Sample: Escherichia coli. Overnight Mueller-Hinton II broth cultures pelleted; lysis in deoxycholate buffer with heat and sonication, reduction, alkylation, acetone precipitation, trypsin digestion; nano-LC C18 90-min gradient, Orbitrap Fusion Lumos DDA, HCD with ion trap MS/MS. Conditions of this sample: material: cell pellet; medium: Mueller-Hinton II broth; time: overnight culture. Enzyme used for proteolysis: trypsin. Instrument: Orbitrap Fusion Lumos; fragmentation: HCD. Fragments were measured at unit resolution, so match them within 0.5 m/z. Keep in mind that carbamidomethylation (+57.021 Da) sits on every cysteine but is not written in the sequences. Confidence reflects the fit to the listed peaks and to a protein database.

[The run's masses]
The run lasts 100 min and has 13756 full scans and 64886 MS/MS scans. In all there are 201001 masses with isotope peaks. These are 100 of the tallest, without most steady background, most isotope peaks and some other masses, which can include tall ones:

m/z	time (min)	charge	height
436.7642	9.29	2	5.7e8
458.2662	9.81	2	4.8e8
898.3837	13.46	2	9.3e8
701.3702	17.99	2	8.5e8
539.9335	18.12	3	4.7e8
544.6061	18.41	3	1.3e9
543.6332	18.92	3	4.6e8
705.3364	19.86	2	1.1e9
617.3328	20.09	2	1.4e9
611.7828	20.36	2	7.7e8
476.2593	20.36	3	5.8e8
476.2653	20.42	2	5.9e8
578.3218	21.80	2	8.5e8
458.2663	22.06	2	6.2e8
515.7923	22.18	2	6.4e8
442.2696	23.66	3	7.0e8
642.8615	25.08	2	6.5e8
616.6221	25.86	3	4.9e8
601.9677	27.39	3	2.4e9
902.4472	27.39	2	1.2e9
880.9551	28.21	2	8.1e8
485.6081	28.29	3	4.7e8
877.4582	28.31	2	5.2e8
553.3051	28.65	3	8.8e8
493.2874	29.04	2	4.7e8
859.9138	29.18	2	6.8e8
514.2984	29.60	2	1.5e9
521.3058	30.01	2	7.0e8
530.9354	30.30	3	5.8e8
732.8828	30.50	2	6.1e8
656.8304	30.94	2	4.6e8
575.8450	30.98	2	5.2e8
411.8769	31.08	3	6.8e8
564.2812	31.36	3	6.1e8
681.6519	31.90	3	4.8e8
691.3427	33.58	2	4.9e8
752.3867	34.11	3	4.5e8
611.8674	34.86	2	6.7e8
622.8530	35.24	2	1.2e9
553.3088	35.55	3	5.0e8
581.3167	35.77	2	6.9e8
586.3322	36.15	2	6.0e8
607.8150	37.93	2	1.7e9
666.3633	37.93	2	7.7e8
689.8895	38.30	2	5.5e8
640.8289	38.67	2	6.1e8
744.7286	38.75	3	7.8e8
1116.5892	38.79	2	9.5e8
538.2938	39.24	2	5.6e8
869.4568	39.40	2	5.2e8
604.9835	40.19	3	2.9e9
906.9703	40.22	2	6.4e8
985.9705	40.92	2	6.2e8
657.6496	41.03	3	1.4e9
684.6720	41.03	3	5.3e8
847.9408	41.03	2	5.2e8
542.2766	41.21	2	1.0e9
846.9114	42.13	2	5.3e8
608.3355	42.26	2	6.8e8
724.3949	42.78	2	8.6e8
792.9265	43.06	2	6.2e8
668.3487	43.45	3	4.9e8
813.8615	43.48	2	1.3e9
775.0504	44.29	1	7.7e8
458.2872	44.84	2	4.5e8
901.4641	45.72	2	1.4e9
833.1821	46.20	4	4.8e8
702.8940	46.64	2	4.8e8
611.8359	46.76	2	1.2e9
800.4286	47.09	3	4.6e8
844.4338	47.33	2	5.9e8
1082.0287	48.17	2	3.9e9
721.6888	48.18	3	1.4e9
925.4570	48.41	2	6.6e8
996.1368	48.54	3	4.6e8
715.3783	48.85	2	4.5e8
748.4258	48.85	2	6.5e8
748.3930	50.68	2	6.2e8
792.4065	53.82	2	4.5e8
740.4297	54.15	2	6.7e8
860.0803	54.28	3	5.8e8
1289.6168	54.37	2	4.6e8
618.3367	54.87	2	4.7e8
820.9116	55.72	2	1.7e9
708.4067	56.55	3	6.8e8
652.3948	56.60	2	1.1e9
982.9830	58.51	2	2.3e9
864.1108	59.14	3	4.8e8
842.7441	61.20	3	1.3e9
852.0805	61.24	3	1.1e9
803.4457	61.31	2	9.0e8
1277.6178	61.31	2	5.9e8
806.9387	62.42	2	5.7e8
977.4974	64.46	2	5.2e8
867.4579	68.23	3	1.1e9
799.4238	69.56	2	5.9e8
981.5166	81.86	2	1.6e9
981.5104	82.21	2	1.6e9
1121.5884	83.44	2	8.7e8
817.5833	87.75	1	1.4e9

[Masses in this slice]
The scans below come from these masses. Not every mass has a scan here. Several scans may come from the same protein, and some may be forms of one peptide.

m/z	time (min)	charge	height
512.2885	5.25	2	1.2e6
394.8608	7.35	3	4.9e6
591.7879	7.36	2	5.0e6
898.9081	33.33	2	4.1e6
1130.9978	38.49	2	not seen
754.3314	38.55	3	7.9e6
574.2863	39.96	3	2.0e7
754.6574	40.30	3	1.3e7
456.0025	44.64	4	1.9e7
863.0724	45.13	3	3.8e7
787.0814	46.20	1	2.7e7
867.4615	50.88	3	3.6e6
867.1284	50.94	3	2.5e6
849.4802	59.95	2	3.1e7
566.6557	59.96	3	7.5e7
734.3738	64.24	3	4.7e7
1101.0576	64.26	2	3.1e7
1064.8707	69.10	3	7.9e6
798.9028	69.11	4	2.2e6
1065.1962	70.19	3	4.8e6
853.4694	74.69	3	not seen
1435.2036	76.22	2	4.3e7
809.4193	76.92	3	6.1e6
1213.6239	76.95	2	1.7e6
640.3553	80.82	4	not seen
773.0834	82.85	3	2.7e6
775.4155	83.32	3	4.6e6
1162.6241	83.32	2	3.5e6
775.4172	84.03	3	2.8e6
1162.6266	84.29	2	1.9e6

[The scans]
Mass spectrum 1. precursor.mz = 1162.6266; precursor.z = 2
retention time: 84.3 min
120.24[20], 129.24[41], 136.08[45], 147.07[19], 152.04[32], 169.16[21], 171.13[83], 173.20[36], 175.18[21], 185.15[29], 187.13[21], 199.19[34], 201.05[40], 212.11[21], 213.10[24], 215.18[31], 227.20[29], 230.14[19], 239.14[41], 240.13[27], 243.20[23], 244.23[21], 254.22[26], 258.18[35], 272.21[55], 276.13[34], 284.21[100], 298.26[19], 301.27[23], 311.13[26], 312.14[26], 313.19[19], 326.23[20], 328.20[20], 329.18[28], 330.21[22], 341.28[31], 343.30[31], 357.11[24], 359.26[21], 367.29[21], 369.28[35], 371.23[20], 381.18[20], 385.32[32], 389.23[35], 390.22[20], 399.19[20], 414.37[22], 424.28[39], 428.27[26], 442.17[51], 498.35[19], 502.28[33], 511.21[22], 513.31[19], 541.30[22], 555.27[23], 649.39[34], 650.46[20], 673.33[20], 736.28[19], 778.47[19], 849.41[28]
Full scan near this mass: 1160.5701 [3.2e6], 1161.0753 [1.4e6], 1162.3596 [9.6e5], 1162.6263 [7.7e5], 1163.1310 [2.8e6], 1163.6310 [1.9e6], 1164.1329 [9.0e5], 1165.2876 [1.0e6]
Matched peaks: 136.08 Imm-Y | 147.07 y1 | 171.13 b2 | 276.13 y2 | 284.21 b3 | 369.28 a4 | 371.23 y3-H2O | 389.23 y3 | 498.35 b5 | 502.28 y4 | 555.27 b6 | 649.39 y5 | 778.47 y6 | 849.41 y7
Top candidate: VALITGVTGQDGSYLAEFLLEK (0.99)

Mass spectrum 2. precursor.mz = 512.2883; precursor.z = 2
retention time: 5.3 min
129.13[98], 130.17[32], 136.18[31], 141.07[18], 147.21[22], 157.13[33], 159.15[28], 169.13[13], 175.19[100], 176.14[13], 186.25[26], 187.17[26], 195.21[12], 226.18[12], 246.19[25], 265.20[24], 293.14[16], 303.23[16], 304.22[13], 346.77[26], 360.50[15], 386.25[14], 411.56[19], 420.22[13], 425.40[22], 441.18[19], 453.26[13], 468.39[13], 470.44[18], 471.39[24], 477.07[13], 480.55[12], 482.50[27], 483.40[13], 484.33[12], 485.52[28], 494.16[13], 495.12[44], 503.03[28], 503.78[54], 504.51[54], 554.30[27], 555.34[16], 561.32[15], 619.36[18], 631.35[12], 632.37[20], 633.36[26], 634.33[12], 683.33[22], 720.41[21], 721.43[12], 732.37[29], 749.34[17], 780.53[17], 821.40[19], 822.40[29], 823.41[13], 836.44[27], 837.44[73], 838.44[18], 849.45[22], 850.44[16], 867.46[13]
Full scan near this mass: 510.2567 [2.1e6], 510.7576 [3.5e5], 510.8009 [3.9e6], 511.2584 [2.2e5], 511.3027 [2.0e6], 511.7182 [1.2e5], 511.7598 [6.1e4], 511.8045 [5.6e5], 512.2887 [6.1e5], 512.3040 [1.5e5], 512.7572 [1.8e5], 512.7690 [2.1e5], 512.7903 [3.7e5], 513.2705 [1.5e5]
Matched peaks: 157.13 a2 | 175.19 y1 | 441.18 y3 | 453.26 b4-NH3 | 470.44 b4 | 554.30 y4 | 683.33 y5 | 720.41 b6 | 721.43 b6 13C | 849.45 b7 | 850.44 b7 13C
Top candidate: ALREIHER (0.99)

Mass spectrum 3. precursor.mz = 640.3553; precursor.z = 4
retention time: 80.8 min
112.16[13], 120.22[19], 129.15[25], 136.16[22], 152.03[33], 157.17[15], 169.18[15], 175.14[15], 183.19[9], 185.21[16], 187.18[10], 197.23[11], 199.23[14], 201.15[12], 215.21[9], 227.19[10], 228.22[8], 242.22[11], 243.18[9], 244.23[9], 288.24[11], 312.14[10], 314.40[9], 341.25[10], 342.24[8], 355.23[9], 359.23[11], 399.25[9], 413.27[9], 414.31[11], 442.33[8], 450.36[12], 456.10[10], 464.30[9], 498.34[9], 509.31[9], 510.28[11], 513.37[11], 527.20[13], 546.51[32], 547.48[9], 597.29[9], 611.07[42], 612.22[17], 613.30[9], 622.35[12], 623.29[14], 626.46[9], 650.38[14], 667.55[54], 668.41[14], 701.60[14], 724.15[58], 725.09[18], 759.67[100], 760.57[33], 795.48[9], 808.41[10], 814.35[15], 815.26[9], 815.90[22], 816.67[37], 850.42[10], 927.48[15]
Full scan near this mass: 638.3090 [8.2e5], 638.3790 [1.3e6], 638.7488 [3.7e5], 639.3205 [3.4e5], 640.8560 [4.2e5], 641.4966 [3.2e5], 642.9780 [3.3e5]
Matched peaks: 136.16 Imm-Y | 175.14 y1 | 242.22 b2 | 413.27 b4 | 464.30 b9++ | 546.51 y9++ | 611.07 y10++ | 650.38 y5 | 667.55 y11++ | 724.15 y12++ | 759.67 y13++ | 814.35 b8 | 815.26 b8 13C | 815.90 y14++ or y22+++ | 927.48 b9
Top candidate: LKGNTGENLLALLEGRLDNVVYR isolated at M+1 (0.45) or LKGN(+0.98)TGENLLALLEGRLDNVVYR (0.20)

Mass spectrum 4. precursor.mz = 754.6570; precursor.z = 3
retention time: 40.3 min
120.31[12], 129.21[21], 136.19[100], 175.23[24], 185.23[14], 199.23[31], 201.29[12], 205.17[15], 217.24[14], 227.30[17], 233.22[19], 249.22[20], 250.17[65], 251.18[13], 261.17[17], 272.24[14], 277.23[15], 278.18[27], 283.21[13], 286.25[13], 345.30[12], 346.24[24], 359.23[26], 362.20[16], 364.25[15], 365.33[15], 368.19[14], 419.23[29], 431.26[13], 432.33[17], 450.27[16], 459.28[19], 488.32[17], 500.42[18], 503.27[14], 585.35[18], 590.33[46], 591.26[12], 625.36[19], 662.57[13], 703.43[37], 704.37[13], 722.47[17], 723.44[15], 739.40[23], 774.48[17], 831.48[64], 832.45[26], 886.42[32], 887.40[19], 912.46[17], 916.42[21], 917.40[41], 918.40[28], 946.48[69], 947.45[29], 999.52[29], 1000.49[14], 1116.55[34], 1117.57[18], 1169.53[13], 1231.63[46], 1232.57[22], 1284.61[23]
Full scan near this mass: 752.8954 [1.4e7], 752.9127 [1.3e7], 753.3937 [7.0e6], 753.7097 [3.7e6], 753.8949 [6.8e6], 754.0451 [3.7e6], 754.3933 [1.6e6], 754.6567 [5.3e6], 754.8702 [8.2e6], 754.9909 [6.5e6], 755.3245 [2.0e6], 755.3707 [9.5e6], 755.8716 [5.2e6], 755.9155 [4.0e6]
Matched peaks: 136.19 Imm-Y | 175.23 y1 | 217.24 b2 | 272.24 y2 | 359.23 y3 | 362.20 b3-H2O | 419.23 b4-H2O | 488.32 y4 | 585.35 y10++ | 625.36 y5 | 739.40 y6 | 886.42 y7 | 887.40 y7 13C | 999.52 y8 | 1000.49 y8 13C | 1169.53 y10 | 1284.61 y11
Top candidate: ESYGM(+15.99)YACN(+0.98)GILFNHESPR (0.90)

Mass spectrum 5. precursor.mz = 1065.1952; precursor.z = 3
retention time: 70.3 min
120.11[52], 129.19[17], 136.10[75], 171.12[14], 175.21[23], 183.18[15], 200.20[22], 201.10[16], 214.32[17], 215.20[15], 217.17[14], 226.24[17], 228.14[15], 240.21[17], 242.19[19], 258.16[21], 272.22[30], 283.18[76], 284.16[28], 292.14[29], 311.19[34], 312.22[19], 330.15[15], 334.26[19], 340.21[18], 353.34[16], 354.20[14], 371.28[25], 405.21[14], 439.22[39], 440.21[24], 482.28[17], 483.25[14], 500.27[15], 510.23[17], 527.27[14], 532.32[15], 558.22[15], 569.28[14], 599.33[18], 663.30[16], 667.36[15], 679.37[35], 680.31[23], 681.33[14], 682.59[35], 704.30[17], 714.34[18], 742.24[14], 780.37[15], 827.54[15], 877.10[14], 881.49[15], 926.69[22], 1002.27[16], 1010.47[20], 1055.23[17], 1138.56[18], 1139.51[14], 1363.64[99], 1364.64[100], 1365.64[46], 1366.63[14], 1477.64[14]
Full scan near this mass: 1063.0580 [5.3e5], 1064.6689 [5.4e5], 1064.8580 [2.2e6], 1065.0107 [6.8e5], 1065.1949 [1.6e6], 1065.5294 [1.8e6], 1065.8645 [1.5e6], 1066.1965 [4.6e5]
Matched peaks: 120.11 Imm-F | 136.10 Imm-Y | 175.21 y1 | 272.22 y2 | 283.18 a2 | 311.19 b2 | 340.21 y5++ | 439.22 b3 | 482.28 a4 | 510.23 b4 | 569.28 a5 | 679.37 y5 | 780.37 y6 | 881.49 y7 | 1010.47 y8 | 1138.56 y9 | 1139.51 y9 13C | 1364.64 y11 | 1365.64 y11 13C | 1477.64 y12
Top candidate: FYQASTSELYGLVQEIPQ(+0.98)KETTPFYPR (0.65) or FYQASTSELYGLVQEIPQKETTPFYPR isolated at M+1 (0.15) or FYQASTSELYGLVQ(+0.98)EIPQKETTPFYPR (0.10)

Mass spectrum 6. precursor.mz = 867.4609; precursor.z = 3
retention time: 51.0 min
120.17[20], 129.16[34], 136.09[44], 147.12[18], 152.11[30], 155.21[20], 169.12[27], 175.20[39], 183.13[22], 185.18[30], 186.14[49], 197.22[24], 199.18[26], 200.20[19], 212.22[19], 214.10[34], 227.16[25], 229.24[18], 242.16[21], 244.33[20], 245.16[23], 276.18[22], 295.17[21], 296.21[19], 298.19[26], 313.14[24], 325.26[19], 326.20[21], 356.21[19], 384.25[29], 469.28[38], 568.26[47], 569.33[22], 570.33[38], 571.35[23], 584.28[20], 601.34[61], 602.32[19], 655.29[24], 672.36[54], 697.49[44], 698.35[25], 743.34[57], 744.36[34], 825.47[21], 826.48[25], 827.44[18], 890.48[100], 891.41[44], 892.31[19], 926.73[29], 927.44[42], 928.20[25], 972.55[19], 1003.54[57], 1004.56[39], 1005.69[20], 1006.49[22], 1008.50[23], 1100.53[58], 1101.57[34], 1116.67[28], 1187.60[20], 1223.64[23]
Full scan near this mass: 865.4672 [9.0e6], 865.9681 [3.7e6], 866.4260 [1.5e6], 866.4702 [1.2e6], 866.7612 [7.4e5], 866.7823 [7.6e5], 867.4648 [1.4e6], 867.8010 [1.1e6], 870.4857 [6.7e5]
Matched peaks: 120.17 Imm-F | 129.16 a1 | 175.20 y1 | 276.18 y2 | 356.21 b3 | 469.28 b4 | 568.26 b5 | 569.33 b5 13C | 584.28 y5-NH3 | 601.34 y5 | 602.32 y5 13C | 655.29 y6-NH3 | 672.36 y6 | 697.49 b6 | 698.35 b6 13C | 743.34 y7 | 744.36 y7 13C | 825.47 b7 | 890.48 y8 | 891.41 y8 13C | 972.55 b8 | 1003.54 y9 | 1004.56 y9 13C | 1100.53 b9 | 1101.57 b9 13C | 1116.67 y10 | 1187.60 y11
Top candidate: RQALVEQM(+15.99)QPGSAALIFAAPEVTR isolated at M+1 (0.98)

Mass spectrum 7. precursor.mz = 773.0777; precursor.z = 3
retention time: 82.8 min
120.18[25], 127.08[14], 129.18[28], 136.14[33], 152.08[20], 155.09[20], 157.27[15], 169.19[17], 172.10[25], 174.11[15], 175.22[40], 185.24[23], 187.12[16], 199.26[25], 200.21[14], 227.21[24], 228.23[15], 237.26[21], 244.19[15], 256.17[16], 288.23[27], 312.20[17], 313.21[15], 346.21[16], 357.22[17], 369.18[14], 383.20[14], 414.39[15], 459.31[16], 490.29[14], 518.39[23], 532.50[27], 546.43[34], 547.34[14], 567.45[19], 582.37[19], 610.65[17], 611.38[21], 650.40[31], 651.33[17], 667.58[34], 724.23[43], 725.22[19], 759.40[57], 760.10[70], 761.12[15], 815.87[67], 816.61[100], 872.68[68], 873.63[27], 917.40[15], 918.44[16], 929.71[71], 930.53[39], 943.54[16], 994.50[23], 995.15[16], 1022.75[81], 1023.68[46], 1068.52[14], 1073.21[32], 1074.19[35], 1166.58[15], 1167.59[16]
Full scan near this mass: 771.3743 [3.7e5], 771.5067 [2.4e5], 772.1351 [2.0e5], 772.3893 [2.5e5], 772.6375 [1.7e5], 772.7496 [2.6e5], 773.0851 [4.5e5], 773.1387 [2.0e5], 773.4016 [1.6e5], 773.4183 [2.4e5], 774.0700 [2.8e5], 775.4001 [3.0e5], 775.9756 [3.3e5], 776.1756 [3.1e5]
Matched peaks: 136.14 Imm-Y | 155.09 b2-NH3 | 172.10 b2 | 175.22 y1 | 256.17 b3-NH3 | 312.20 b4-H2O | 383.20 y6++ | 459.31 b5 | 546.43 y9++ | 582.37 y15+++ | 650.40 y5 | 651.33 y5 13C | 667.58 y11++ | 724.23 y12++ | 759.40 y13++ | 815.87 y14++ | 872.68 y15++ | 994.50 y17++
Top candidate: GNTGEN(+0.98)LLALLEGRLDNVVYR (0.40) or GNTGENLLALLEGRLDNVVYR isolated at M+1 (0.30) or GNTGENLLALLEGRLDN(+0.98)VVYR (0.15)

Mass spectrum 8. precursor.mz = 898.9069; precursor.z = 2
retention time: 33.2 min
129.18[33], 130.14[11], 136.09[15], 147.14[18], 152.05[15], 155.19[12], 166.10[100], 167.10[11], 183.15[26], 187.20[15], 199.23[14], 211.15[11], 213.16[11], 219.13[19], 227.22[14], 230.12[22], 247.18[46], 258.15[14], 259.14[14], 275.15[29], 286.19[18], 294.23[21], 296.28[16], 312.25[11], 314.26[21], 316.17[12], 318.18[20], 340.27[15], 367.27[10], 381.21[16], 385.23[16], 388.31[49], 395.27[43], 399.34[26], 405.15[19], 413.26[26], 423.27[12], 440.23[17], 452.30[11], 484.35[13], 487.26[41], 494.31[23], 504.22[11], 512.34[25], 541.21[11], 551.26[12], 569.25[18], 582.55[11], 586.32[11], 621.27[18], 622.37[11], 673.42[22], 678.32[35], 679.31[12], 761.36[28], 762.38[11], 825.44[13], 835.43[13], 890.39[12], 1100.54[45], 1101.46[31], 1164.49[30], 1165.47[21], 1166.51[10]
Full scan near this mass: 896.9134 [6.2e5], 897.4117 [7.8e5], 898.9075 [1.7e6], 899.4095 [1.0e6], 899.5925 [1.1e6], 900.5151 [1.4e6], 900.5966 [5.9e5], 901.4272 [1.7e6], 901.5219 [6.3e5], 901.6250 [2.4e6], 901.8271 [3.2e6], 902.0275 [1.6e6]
Matched peaks: 129.18 y1-H2O | 147.14 y1 | 219.13 a2 | 247.18 b2 | 294.23 y2 | 318.18 b3 | 423.27 y3 | 504.22 b5 | 621.27 y5 | 678.32 y6 | 679.31 y6 13C | 825.44 y7 | 1164.49 y10 | 1165.47 y10 13C
Top candidate: VM(+15.99)AGEEPLEM(+15.99)GPTEFK (0.99)

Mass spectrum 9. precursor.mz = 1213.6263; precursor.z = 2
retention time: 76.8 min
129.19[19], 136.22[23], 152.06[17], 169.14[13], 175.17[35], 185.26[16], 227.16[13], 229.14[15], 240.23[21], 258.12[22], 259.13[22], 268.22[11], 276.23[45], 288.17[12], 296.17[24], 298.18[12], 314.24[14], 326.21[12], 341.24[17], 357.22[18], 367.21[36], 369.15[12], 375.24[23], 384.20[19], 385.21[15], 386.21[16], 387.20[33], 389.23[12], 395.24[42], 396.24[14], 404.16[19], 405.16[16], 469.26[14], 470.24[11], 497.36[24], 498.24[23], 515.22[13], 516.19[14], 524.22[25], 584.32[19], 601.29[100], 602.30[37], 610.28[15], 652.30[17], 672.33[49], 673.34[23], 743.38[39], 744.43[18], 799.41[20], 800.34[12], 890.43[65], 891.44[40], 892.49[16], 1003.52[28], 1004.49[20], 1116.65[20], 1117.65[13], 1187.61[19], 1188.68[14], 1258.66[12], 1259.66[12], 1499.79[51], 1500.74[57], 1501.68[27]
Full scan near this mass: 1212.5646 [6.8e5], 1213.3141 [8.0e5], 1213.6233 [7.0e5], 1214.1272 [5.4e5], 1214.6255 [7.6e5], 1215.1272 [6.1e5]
Matched peaks: 175.17 y1 | 258.12 y2-H2O | 259.13 y2-NH3 | 268.22 a3 | 276.23 y2 | 296.17 b3 | 357.22 y3-H2O | 367.21 a4 | 375.24 y3 | 395.24 b4 | 396.24 b4 13C | 524.22 b5 | 584.32 y5-NH3 | 601.29 y5 | 602.30 y5 13C | 652.30 b6 | 672.33 y6 | 673.34 y6 13C | 743.38 y7 | 744.43 y7 13C | 799.41 b7 | 800.34 b7 13C | 890.43 y8 | 891.44 y8 13C | 1003.52 y9 | 1004.49 y9 13C | 1116.65 y10 | 1117.65 y10 13C | 1187.61 y11 | 1188.68 y11 13C | 1258.66 y12 | 1259.66 y12 13C | 1499.79 y15 | 1500.74 y15 13C
Top candidate: (-17.03)-QALVEQM(+15.99)QPGSAALIFAAPEVTR (0.99)

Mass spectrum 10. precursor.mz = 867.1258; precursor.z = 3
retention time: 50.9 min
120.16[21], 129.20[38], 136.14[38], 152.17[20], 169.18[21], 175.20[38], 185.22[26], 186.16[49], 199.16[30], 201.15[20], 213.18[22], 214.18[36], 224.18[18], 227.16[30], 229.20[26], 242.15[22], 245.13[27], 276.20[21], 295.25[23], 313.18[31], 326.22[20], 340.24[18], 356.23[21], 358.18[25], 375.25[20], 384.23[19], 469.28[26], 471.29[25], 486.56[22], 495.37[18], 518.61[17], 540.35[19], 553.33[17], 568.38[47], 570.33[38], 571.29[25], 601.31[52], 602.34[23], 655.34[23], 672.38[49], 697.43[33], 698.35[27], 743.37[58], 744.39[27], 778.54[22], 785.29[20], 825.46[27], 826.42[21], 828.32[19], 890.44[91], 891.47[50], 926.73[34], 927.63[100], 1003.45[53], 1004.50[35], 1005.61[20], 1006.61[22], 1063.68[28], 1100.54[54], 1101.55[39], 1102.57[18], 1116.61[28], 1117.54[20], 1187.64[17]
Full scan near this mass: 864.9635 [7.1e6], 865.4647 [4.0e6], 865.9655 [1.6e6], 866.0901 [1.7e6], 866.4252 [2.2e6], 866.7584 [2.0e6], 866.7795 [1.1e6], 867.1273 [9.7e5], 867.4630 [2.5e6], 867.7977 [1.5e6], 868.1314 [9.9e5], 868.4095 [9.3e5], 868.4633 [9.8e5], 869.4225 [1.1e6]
Against scan 9, this peptide measures about 173.12 Da heavier. The peaks in common include that scan's y3, y5, y6, y7, y8, y9, y10 and y11. Shifted by that mass: scan 9's b3 to 469.28 (b4 here), b4 to 568.38 (b5 here), b5 to 697.43 (b6 here), b6 to 825.46 (b7 here).
Matched peaks: 120.16 Imm-F | 129.20 a1 | 175.20 y1 | 276.20 y2 | 356.23 b3 | 358.18 y3-NH3 | 375.25 y3 | 469.28 b4 | 540.35 a5 | 568.38 b5 | 601.31 y5 | 602.34 y5 13C | 655.34 y6-NH3 | 672.38 y6 | 697.43 b6 | 743.37 y7 | 744.39 y7 13C | 825.46 b7 | 890.44 y8 | 891.47 y8 13C | 1003.45 y9 | 1004.50 y9 13C | 1100.54 b9 | 1101.55 b9 13C | 1116.61 y10 | 1117.54 y10 13C | 1187.64 y11
Top candidate: RQALVEQM(+15.99)QPGSAALIFAAPEVTR (0.99)

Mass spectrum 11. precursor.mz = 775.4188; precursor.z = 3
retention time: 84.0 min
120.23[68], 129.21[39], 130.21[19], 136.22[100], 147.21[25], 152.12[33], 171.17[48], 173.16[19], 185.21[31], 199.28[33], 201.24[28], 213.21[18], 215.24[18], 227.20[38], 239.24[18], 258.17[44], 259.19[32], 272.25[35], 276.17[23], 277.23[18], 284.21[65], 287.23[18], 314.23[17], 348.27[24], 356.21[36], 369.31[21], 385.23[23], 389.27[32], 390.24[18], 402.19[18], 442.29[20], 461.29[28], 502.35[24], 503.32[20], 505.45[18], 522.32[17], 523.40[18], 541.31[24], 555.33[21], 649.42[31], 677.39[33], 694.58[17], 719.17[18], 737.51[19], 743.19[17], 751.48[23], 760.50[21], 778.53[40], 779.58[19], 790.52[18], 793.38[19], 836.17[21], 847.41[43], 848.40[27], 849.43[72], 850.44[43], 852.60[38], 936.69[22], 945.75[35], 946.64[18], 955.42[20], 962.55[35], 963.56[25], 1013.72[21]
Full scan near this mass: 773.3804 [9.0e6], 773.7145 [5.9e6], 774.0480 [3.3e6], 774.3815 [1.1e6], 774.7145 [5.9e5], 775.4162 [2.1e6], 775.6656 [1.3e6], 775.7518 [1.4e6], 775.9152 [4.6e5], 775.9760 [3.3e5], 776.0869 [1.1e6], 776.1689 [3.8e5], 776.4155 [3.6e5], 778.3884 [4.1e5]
Same neutral mass as scan 1, at another charge and at about the same time. Recurring here: scan 1's b6, y1, y2, y3, y4, y5, y6 and y7.
Matched peaks: 120.23 Imm-F | 129.21 y1-H2O | 136.22 Imm-Y | 147.21 y1 | 171.17 b2 | 276.17 y2 | 284.21 b3 | 369.31 a4 | 389.27 y3 | 502.35 y4 | 555.33 b6 | 649.42 y5 | 737.51 b8-H2O | 778.53 y6 | 779.58 y6 13C | 836.17 y15++ | 849.43 y7 | 850.44 y7 13C | 962.55 y8 | 963.56 y8 13C
Top candidate: VALITGVTGQDGSYLAEFLLEK (0.99)

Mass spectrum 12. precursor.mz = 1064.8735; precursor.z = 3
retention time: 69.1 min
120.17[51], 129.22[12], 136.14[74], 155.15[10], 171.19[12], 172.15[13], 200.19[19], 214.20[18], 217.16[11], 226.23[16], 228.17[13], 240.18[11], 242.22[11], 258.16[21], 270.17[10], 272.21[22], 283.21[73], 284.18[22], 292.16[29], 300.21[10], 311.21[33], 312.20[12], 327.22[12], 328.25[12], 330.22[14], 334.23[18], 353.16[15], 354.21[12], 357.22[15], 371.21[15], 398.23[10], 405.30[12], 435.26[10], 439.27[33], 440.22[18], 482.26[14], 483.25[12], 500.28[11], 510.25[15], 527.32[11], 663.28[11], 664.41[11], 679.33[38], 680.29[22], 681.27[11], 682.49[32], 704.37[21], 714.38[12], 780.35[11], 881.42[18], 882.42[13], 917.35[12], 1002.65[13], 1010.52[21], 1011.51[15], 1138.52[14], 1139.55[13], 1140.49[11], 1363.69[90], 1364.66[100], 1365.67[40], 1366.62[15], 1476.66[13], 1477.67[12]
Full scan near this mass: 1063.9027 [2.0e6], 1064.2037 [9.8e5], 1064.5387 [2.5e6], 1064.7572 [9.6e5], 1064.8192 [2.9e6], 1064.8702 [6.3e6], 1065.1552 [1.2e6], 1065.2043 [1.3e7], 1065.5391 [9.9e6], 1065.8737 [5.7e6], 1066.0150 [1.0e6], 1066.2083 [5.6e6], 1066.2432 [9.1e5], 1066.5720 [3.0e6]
Matched peaks: 120.17 Imm-F | 136.14 Imm-Y | 272.21 y2 | 283.21 a2 | 311.21 b2 | 435.26 y3 | 439.27 b3 | 482.26 a4 | 510.25 b4 | 679.33 y5 | 682.49 y11++ | 780.35 y6 | 881.42 y7 | 917.35 y15++ | 1010.52 y8 | 1011.51 y8 13C | 1138.52 y9 | 1363.69 y11
Top candidate: FYQASTSELYGLVQEIPQKETTPFYPR (0.99)

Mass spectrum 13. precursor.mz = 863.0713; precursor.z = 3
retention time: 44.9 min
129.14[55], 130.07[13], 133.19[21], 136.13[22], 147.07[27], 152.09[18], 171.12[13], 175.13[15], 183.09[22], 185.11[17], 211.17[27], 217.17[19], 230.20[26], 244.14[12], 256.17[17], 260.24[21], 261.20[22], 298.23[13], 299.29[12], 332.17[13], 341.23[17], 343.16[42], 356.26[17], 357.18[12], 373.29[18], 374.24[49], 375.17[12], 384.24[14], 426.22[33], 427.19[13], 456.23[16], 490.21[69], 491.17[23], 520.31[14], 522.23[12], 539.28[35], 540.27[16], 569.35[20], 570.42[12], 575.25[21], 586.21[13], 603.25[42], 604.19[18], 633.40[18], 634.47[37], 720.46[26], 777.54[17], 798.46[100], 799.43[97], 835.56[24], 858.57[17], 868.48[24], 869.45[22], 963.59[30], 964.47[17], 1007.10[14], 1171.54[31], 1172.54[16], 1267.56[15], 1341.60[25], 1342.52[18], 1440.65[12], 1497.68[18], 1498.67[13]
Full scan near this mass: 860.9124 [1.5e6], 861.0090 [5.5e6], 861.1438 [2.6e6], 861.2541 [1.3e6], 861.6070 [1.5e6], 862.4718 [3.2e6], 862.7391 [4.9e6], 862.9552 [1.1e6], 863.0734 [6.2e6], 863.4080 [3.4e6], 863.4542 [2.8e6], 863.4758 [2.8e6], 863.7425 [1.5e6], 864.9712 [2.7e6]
Matched peaks: no ion series assigned
Top candidate: not identified

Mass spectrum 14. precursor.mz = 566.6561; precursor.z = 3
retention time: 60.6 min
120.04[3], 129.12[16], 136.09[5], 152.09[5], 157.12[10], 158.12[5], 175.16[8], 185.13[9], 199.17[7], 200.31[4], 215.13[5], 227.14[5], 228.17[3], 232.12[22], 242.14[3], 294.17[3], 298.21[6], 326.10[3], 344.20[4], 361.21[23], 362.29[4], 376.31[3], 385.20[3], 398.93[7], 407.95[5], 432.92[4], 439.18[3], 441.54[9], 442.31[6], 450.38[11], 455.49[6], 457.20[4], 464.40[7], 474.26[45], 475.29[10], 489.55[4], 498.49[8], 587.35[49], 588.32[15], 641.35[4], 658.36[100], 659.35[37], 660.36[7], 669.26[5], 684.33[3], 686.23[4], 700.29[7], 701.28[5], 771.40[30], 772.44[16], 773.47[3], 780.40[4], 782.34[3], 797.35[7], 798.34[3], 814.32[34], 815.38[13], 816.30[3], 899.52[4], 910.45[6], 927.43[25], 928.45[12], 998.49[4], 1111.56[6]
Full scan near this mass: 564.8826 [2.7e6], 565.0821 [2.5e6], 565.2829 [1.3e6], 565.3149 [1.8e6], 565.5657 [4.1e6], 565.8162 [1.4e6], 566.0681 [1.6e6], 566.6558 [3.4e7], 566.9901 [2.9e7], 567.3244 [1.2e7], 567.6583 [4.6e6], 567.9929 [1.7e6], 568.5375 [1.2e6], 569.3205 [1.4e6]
Matched peaks: 157.12 y1-H2O | 175.16 y1 | 215.13 y2-NH3 | 232.12 y2 | 242.14 b2 | 294.17 y5++ | 361.21 y3 | 362.29 y3 13C | 385.20 a4 | 457.20 y4-NH3 | 464.40 b9++ | 474.26 y4 | 475.29 y4 13C | 587.35 y5 | 588.32 y5 13C | 641.35 y6-NH3 | 658.36 y6 | 659.35 y6 13C | 700.29 b7 | 771.40 y7 | 772.44 y7 13C | 797.35 b8-NH3 | 798.34 b8-NH3 13C | 814.32 b8 | 815.38 b8 13C | 910.45 b9-NH3 | 927.43 b9 | 928.45 b9 13C | 998.49 y9 | 1111.56 b11
Top candidate: LKGNTGENLLALLEGR (0.99)

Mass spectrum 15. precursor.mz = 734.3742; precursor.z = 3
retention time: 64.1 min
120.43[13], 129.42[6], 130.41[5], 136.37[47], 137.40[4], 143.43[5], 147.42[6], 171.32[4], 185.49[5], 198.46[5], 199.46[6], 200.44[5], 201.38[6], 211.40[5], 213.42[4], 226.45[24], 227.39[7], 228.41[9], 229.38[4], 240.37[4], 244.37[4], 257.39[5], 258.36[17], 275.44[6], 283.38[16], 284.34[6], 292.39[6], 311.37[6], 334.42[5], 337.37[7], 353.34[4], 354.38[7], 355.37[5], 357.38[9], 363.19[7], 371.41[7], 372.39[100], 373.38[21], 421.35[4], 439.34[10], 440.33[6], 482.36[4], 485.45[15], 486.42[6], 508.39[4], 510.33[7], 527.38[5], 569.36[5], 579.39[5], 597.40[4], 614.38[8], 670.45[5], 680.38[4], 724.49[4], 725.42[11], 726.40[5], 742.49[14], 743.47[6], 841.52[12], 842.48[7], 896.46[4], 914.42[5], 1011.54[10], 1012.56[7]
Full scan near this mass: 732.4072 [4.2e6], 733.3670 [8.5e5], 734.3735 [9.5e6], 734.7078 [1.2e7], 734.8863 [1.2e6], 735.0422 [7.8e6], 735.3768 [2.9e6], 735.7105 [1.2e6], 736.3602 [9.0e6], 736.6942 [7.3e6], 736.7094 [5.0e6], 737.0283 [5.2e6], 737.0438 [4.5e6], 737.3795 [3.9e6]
Against scan 12, this peptide measures about 991.50 Da lighter. Shared peaks include that scan's b2, b3 and b4. Shifted by that mass: that scan's y11 to 372.39 (y3 here).
Matched peaks: 136.37 Imm-Y | 258.36 y2-NH3 | 283.38 a2 | 311.37 b2 | 372.39 y3 | 373.38 y3 13C | 439.34 b3 | 485.45 y4 | 486.42 y4 13C | 510.33 b4 | 614.38 y5 | 680.38 b6-H2O | 724.49 y6-H2O | 725.42 y6-NH3 | 726.40 y6-NH3 13C | 742.49 y6 | 743.47 y6 13C | 841.52 y7 | 842.48 y7 13C | 896.46 b8-H2O | 914.42 b8 | 1011.54 y9 | 1012.56 y9 13C
Top candidate: FYQASTSELYGLVQEIPQK (0.99)

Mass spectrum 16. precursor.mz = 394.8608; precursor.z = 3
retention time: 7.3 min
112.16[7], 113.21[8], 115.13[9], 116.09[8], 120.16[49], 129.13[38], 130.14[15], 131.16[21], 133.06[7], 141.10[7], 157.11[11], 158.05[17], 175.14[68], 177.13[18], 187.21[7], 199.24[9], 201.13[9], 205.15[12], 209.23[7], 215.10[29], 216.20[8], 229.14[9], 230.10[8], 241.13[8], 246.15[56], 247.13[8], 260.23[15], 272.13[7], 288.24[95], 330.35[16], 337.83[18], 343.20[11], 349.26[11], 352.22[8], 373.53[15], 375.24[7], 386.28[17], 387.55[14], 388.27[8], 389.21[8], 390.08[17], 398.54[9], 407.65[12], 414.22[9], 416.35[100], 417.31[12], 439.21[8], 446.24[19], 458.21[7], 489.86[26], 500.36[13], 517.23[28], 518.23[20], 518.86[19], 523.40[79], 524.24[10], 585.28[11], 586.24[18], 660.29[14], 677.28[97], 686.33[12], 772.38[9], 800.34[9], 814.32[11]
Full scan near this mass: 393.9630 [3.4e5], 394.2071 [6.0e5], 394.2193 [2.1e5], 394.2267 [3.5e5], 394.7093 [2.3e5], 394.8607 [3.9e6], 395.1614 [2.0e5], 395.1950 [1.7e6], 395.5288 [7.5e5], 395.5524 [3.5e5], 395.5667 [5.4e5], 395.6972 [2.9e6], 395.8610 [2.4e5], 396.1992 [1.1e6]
Matched peaks: 120.16 Imm-F | 157.11 y1-H2O | 158.05 y1-NH3 | 175.14 y1 | 177.13 a2 | 187.21 b2-H2O | 205.15 b2 | 246.15 y2 | 352.22 b3 or y6++ | 375.24 y3 | 416.35 y8++ | 446.24 y4 | 489.86 y9++
Top candidate: M(+15.99)GFGATRAEAR (0.99)

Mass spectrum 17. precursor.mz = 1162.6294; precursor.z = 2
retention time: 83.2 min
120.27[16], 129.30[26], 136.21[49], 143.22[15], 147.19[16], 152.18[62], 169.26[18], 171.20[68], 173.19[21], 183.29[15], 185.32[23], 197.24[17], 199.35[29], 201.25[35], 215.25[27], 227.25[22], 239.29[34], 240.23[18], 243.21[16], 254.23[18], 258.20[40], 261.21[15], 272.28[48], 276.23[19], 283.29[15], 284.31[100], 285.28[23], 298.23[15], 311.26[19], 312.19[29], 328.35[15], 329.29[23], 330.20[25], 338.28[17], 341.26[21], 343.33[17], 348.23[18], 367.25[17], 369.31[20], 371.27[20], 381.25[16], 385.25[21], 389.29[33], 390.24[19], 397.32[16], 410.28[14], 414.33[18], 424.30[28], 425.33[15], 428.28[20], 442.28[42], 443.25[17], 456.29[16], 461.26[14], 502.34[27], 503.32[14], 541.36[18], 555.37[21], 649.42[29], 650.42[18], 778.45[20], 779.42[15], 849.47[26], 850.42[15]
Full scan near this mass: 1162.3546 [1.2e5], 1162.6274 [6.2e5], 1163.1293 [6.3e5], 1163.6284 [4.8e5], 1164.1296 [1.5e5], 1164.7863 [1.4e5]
Same precursor as scan 1. Shared peaks include scan 1's b6, y1, y2, y3, y4, y5, y6 and y7.
Matched peaks: 136.21 Imm-Y | 143.22 a2 | 147.19 y1 | 171.20 b2 | 258.20 y2-H2O | 276.23 y2 | 284.31 b3 | 369.31 a4 | 371.27 y3-H2O | 389.29 y3 | 397.32 b4 | 502.34 y4 | 555.37 b6 | 649.42 y5 | 778.45 y6 | 849.47 y7 | 850.42 y7 13C
Top candidate: VALITGVTGQDGSYLAEFLLEK (0.90)

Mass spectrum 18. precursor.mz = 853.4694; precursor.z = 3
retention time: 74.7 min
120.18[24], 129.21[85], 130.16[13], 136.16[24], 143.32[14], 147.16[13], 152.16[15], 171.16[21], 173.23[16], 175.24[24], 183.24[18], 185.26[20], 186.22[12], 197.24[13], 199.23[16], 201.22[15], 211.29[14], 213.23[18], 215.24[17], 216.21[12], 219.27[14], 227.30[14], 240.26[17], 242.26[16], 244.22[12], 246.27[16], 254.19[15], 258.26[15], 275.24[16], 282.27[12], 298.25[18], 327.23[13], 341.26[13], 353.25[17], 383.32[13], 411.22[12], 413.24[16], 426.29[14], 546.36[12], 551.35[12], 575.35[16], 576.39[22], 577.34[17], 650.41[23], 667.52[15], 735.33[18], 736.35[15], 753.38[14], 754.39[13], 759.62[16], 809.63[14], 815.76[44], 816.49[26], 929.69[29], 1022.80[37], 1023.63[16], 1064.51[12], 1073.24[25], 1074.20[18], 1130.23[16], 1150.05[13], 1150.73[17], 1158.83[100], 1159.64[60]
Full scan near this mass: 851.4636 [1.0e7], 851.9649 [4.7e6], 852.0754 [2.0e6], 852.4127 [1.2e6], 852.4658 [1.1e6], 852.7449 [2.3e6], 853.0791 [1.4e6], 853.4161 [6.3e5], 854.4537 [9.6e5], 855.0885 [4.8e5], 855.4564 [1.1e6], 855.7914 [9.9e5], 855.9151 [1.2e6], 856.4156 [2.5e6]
Matched peaks: 136.16 Imm-Y | 175.24 y1 | 219.27 y3++ | 242.26 b2 | 282.27 b3-NH3 | 383.32 y6++ | 413.24 b4 | 546.36 y9++ | 650.41 y5 | 667.52 y11++ | 759.62 y13++ | 815.76 y22+++ or y14++ | 929.69 y16++ | 1022.80 y18++ | 1073.24 y19++ | 1130.23 y20++ | 1158.83 y21++
Top candidate: LKGNTGENLLALLEGRLDNVVYR isolated at M+1 (0.55) or LKGNTGEN(+0.98)LLALLEGRLDNVVYR (0.20) or LKGN(+0.98)TGENLLALLEGRLDNVVYR (0.05)

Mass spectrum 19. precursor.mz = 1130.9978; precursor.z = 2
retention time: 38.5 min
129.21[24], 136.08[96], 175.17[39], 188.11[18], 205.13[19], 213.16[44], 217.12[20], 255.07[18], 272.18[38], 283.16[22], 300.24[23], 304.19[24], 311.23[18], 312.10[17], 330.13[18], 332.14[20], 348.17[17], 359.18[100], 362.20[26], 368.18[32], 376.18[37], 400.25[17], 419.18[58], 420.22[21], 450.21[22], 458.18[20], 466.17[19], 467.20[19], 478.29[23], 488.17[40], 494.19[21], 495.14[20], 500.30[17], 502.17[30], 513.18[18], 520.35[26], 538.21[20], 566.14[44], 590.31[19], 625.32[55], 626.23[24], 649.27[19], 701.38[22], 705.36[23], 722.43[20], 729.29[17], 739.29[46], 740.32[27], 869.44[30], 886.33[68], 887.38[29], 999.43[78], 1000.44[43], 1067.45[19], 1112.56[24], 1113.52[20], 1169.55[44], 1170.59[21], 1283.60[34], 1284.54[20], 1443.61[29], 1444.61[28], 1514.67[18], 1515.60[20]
Against scan 4, this peptide measures about 0.97 Da lighter. Recurring here: scan 4's y2, y3, y4, y5, y6, y7, y8 and y10.
Matched peaks: 136.08 Imm-Y | 175.17 y1 | 217.12 b2 | 255.07 y2-NH3 | 272.18 y2 | 359.18 y3 | 362.20 b3-H2O | 419.18 b4-H2O | 420.22 b4-H2O 13C | 488.17 y4 | 566.14 b5-H2O | 625.32 y5 | 626.23 y5 13C | 722.43 y12++ | 729.29 b6-H2O | 739.29 y6 | 740.32 y6 13C | 886.33 y7 | 887.38 y7 13C | 999.43 y8 | 1000.44 y8 13C | 1112.56 y9 | 1113.52 y9 13C | 1169.55 y10 | 1170.59 y10 13C | 1283.60 y11 | 1284.54 y11 13C | 1443.61 y12 | 1444.61 y12 13C | 1514.67 y13 | 1515.60 y13 13C
Top candidate: ESYGM(+15.99)YACNGILFNHESPR (0.90)

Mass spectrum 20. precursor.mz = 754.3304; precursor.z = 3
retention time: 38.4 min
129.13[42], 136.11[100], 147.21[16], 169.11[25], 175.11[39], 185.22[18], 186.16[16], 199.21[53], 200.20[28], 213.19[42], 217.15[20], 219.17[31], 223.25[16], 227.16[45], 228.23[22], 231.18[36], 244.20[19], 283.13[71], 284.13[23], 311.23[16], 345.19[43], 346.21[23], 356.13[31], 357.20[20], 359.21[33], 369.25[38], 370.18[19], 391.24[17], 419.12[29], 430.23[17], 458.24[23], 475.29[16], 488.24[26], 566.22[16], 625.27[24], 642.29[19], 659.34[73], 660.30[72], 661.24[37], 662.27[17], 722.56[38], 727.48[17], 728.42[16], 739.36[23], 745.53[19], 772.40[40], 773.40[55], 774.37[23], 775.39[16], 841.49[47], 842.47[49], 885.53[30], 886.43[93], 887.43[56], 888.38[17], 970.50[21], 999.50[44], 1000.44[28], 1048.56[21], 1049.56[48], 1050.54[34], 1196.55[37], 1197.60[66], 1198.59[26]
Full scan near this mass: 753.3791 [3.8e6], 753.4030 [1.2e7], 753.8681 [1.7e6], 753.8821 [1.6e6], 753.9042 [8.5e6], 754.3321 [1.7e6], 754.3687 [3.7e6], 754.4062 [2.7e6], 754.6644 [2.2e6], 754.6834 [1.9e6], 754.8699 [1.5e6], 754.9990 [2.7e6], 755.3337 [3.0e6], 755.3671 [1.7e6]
The same neutral mass as scan 19, at another charge and at about the same time. The peaks in common include scan 19's y1, y3, y4, y5, y6, y7, y8 and y12++.
Matched peaks: 136.11 Imm-Y | 175.11 y1 | 217.15 b2 | 359.21 y3 | 419.12 b4-H2O | 488.24 y4 | 566.22 b5-H2O or b10-H2O++ | 625.27 y5 | 642.29 y11++ | 722.56 y12++ | 739.36 y6 | 886.43 y7 | 999.50 y8 | 1000.44 y8 13C
Top candidate: ESYGM(+15.99)YACNGILFNHESPR (0.99)

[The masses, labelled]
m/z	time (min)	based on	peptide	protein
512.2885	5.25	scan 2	ALREIHER	fklB
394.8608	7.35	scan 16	M(+15.99)GFGATRAEAR	rpsD
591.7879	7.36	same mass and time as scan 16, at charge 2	M(+15.99)GFGATRAEAR	rpsD
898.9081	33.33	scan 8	VM(+15.99)AGEEPLEM(+15.99)GPTEFK	phoB
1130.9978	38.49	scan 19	ESYGM(+15.99)YACNGILFNHESPR	gmd
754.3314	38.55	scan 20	ESYGM(+15.99)YACNGILFNHESPR	gmd
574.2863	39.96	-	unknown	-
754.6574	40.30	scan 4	ESYGM(+15.99)YACN(+0.98)GILFNHESPR	gmd
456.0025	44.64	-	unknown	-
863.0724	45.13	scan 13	unknown	-
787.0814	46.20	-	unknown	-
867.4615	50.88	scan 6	RQALVEQM(+15.99)QPGSAALIFAAPEVTR isolated at M+1	pepP
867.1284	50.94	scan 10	RQALVEQM(+15.99)QPGSAALIFAAPEVTR	pepP
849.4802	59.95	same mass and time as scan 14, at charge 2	LKGNTGENLLALLEGR	rpsD
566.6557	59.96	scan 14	LKGNTGENLLALLEGR	rpsD
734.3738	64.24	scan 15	FYQASTSELYGLVQEIPQK	gmd
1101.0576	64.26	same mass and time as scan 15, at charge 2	FYQASTSELYGLVQEIPQK	gmd
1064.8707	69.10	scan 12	FYQASTSELYGLVQEIPQKETTPFYPR	gmd
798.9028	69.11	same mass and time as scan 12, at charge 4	FYQASTSELYGLVQEIPQKETTPFYPR	gmd
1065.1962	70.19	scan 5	FYQASTSELYGLVQEIPQ(+0.98)KETTPFYPR (modification uncertain)	gmd
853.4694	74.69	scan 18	LKGNTGENLLALLEGRLDNVVYR isolated at M+1 (uncertain)	rpsD, if the peptide is right
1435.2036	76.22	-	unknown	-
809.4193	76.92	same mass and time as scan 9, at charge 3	(-17.03)-QALVEQM(+15.99)QPGSAALIFAAPEVTR	pepP
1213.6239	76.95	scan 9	(-17.03)-QALVEQM(+15.99)QPGSAALIFAAPEVTR	pepP
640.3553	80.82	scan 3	LKGNTGENLLALLEGRLDNVVYR isolated at M+1 (only a guess)	rpsD, if the peptide is right
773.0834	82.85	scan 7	GNTGEN(+0.98)LLALLEGRLDNVVYR (modification uncertain)	rpsD
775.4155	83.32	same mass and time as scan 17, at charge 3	VALITGVTGQDGSYLAEFLLEK	gmd
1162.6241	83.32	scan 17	VALITGVTGQDGSYLAEFLLEK	gmd
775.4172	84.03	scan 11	VALITGVTGQDGSYLAEFLLEK	gmd
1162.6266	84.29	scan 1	VALITGVTGQDGSYLAEFLLEK	gmd

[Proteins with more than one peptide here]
- Scans 1, 4, 5, 11, 12, 15, 17, 19 and 20: 4 peptides of GDP-mannose 4,6-dehydratase (gmd, P0AC90). These scans cover residues 4-25, 128-154 and 173-191 of its 373 residues.
- Scans 6, 9 and 10: 2 peptides of Xaa-Pro aminopeptidase (pepP, P15034). These scans cover residues 13-36 of its 441 residues.
- Scans 7, 14 and 16: 3 peptides of Small ribosomal subunit protein uS4 (rpsD, P0A7W0). These scans cover residues 82-115 of its 206 residues. Scans 3 and 18 may belong here too.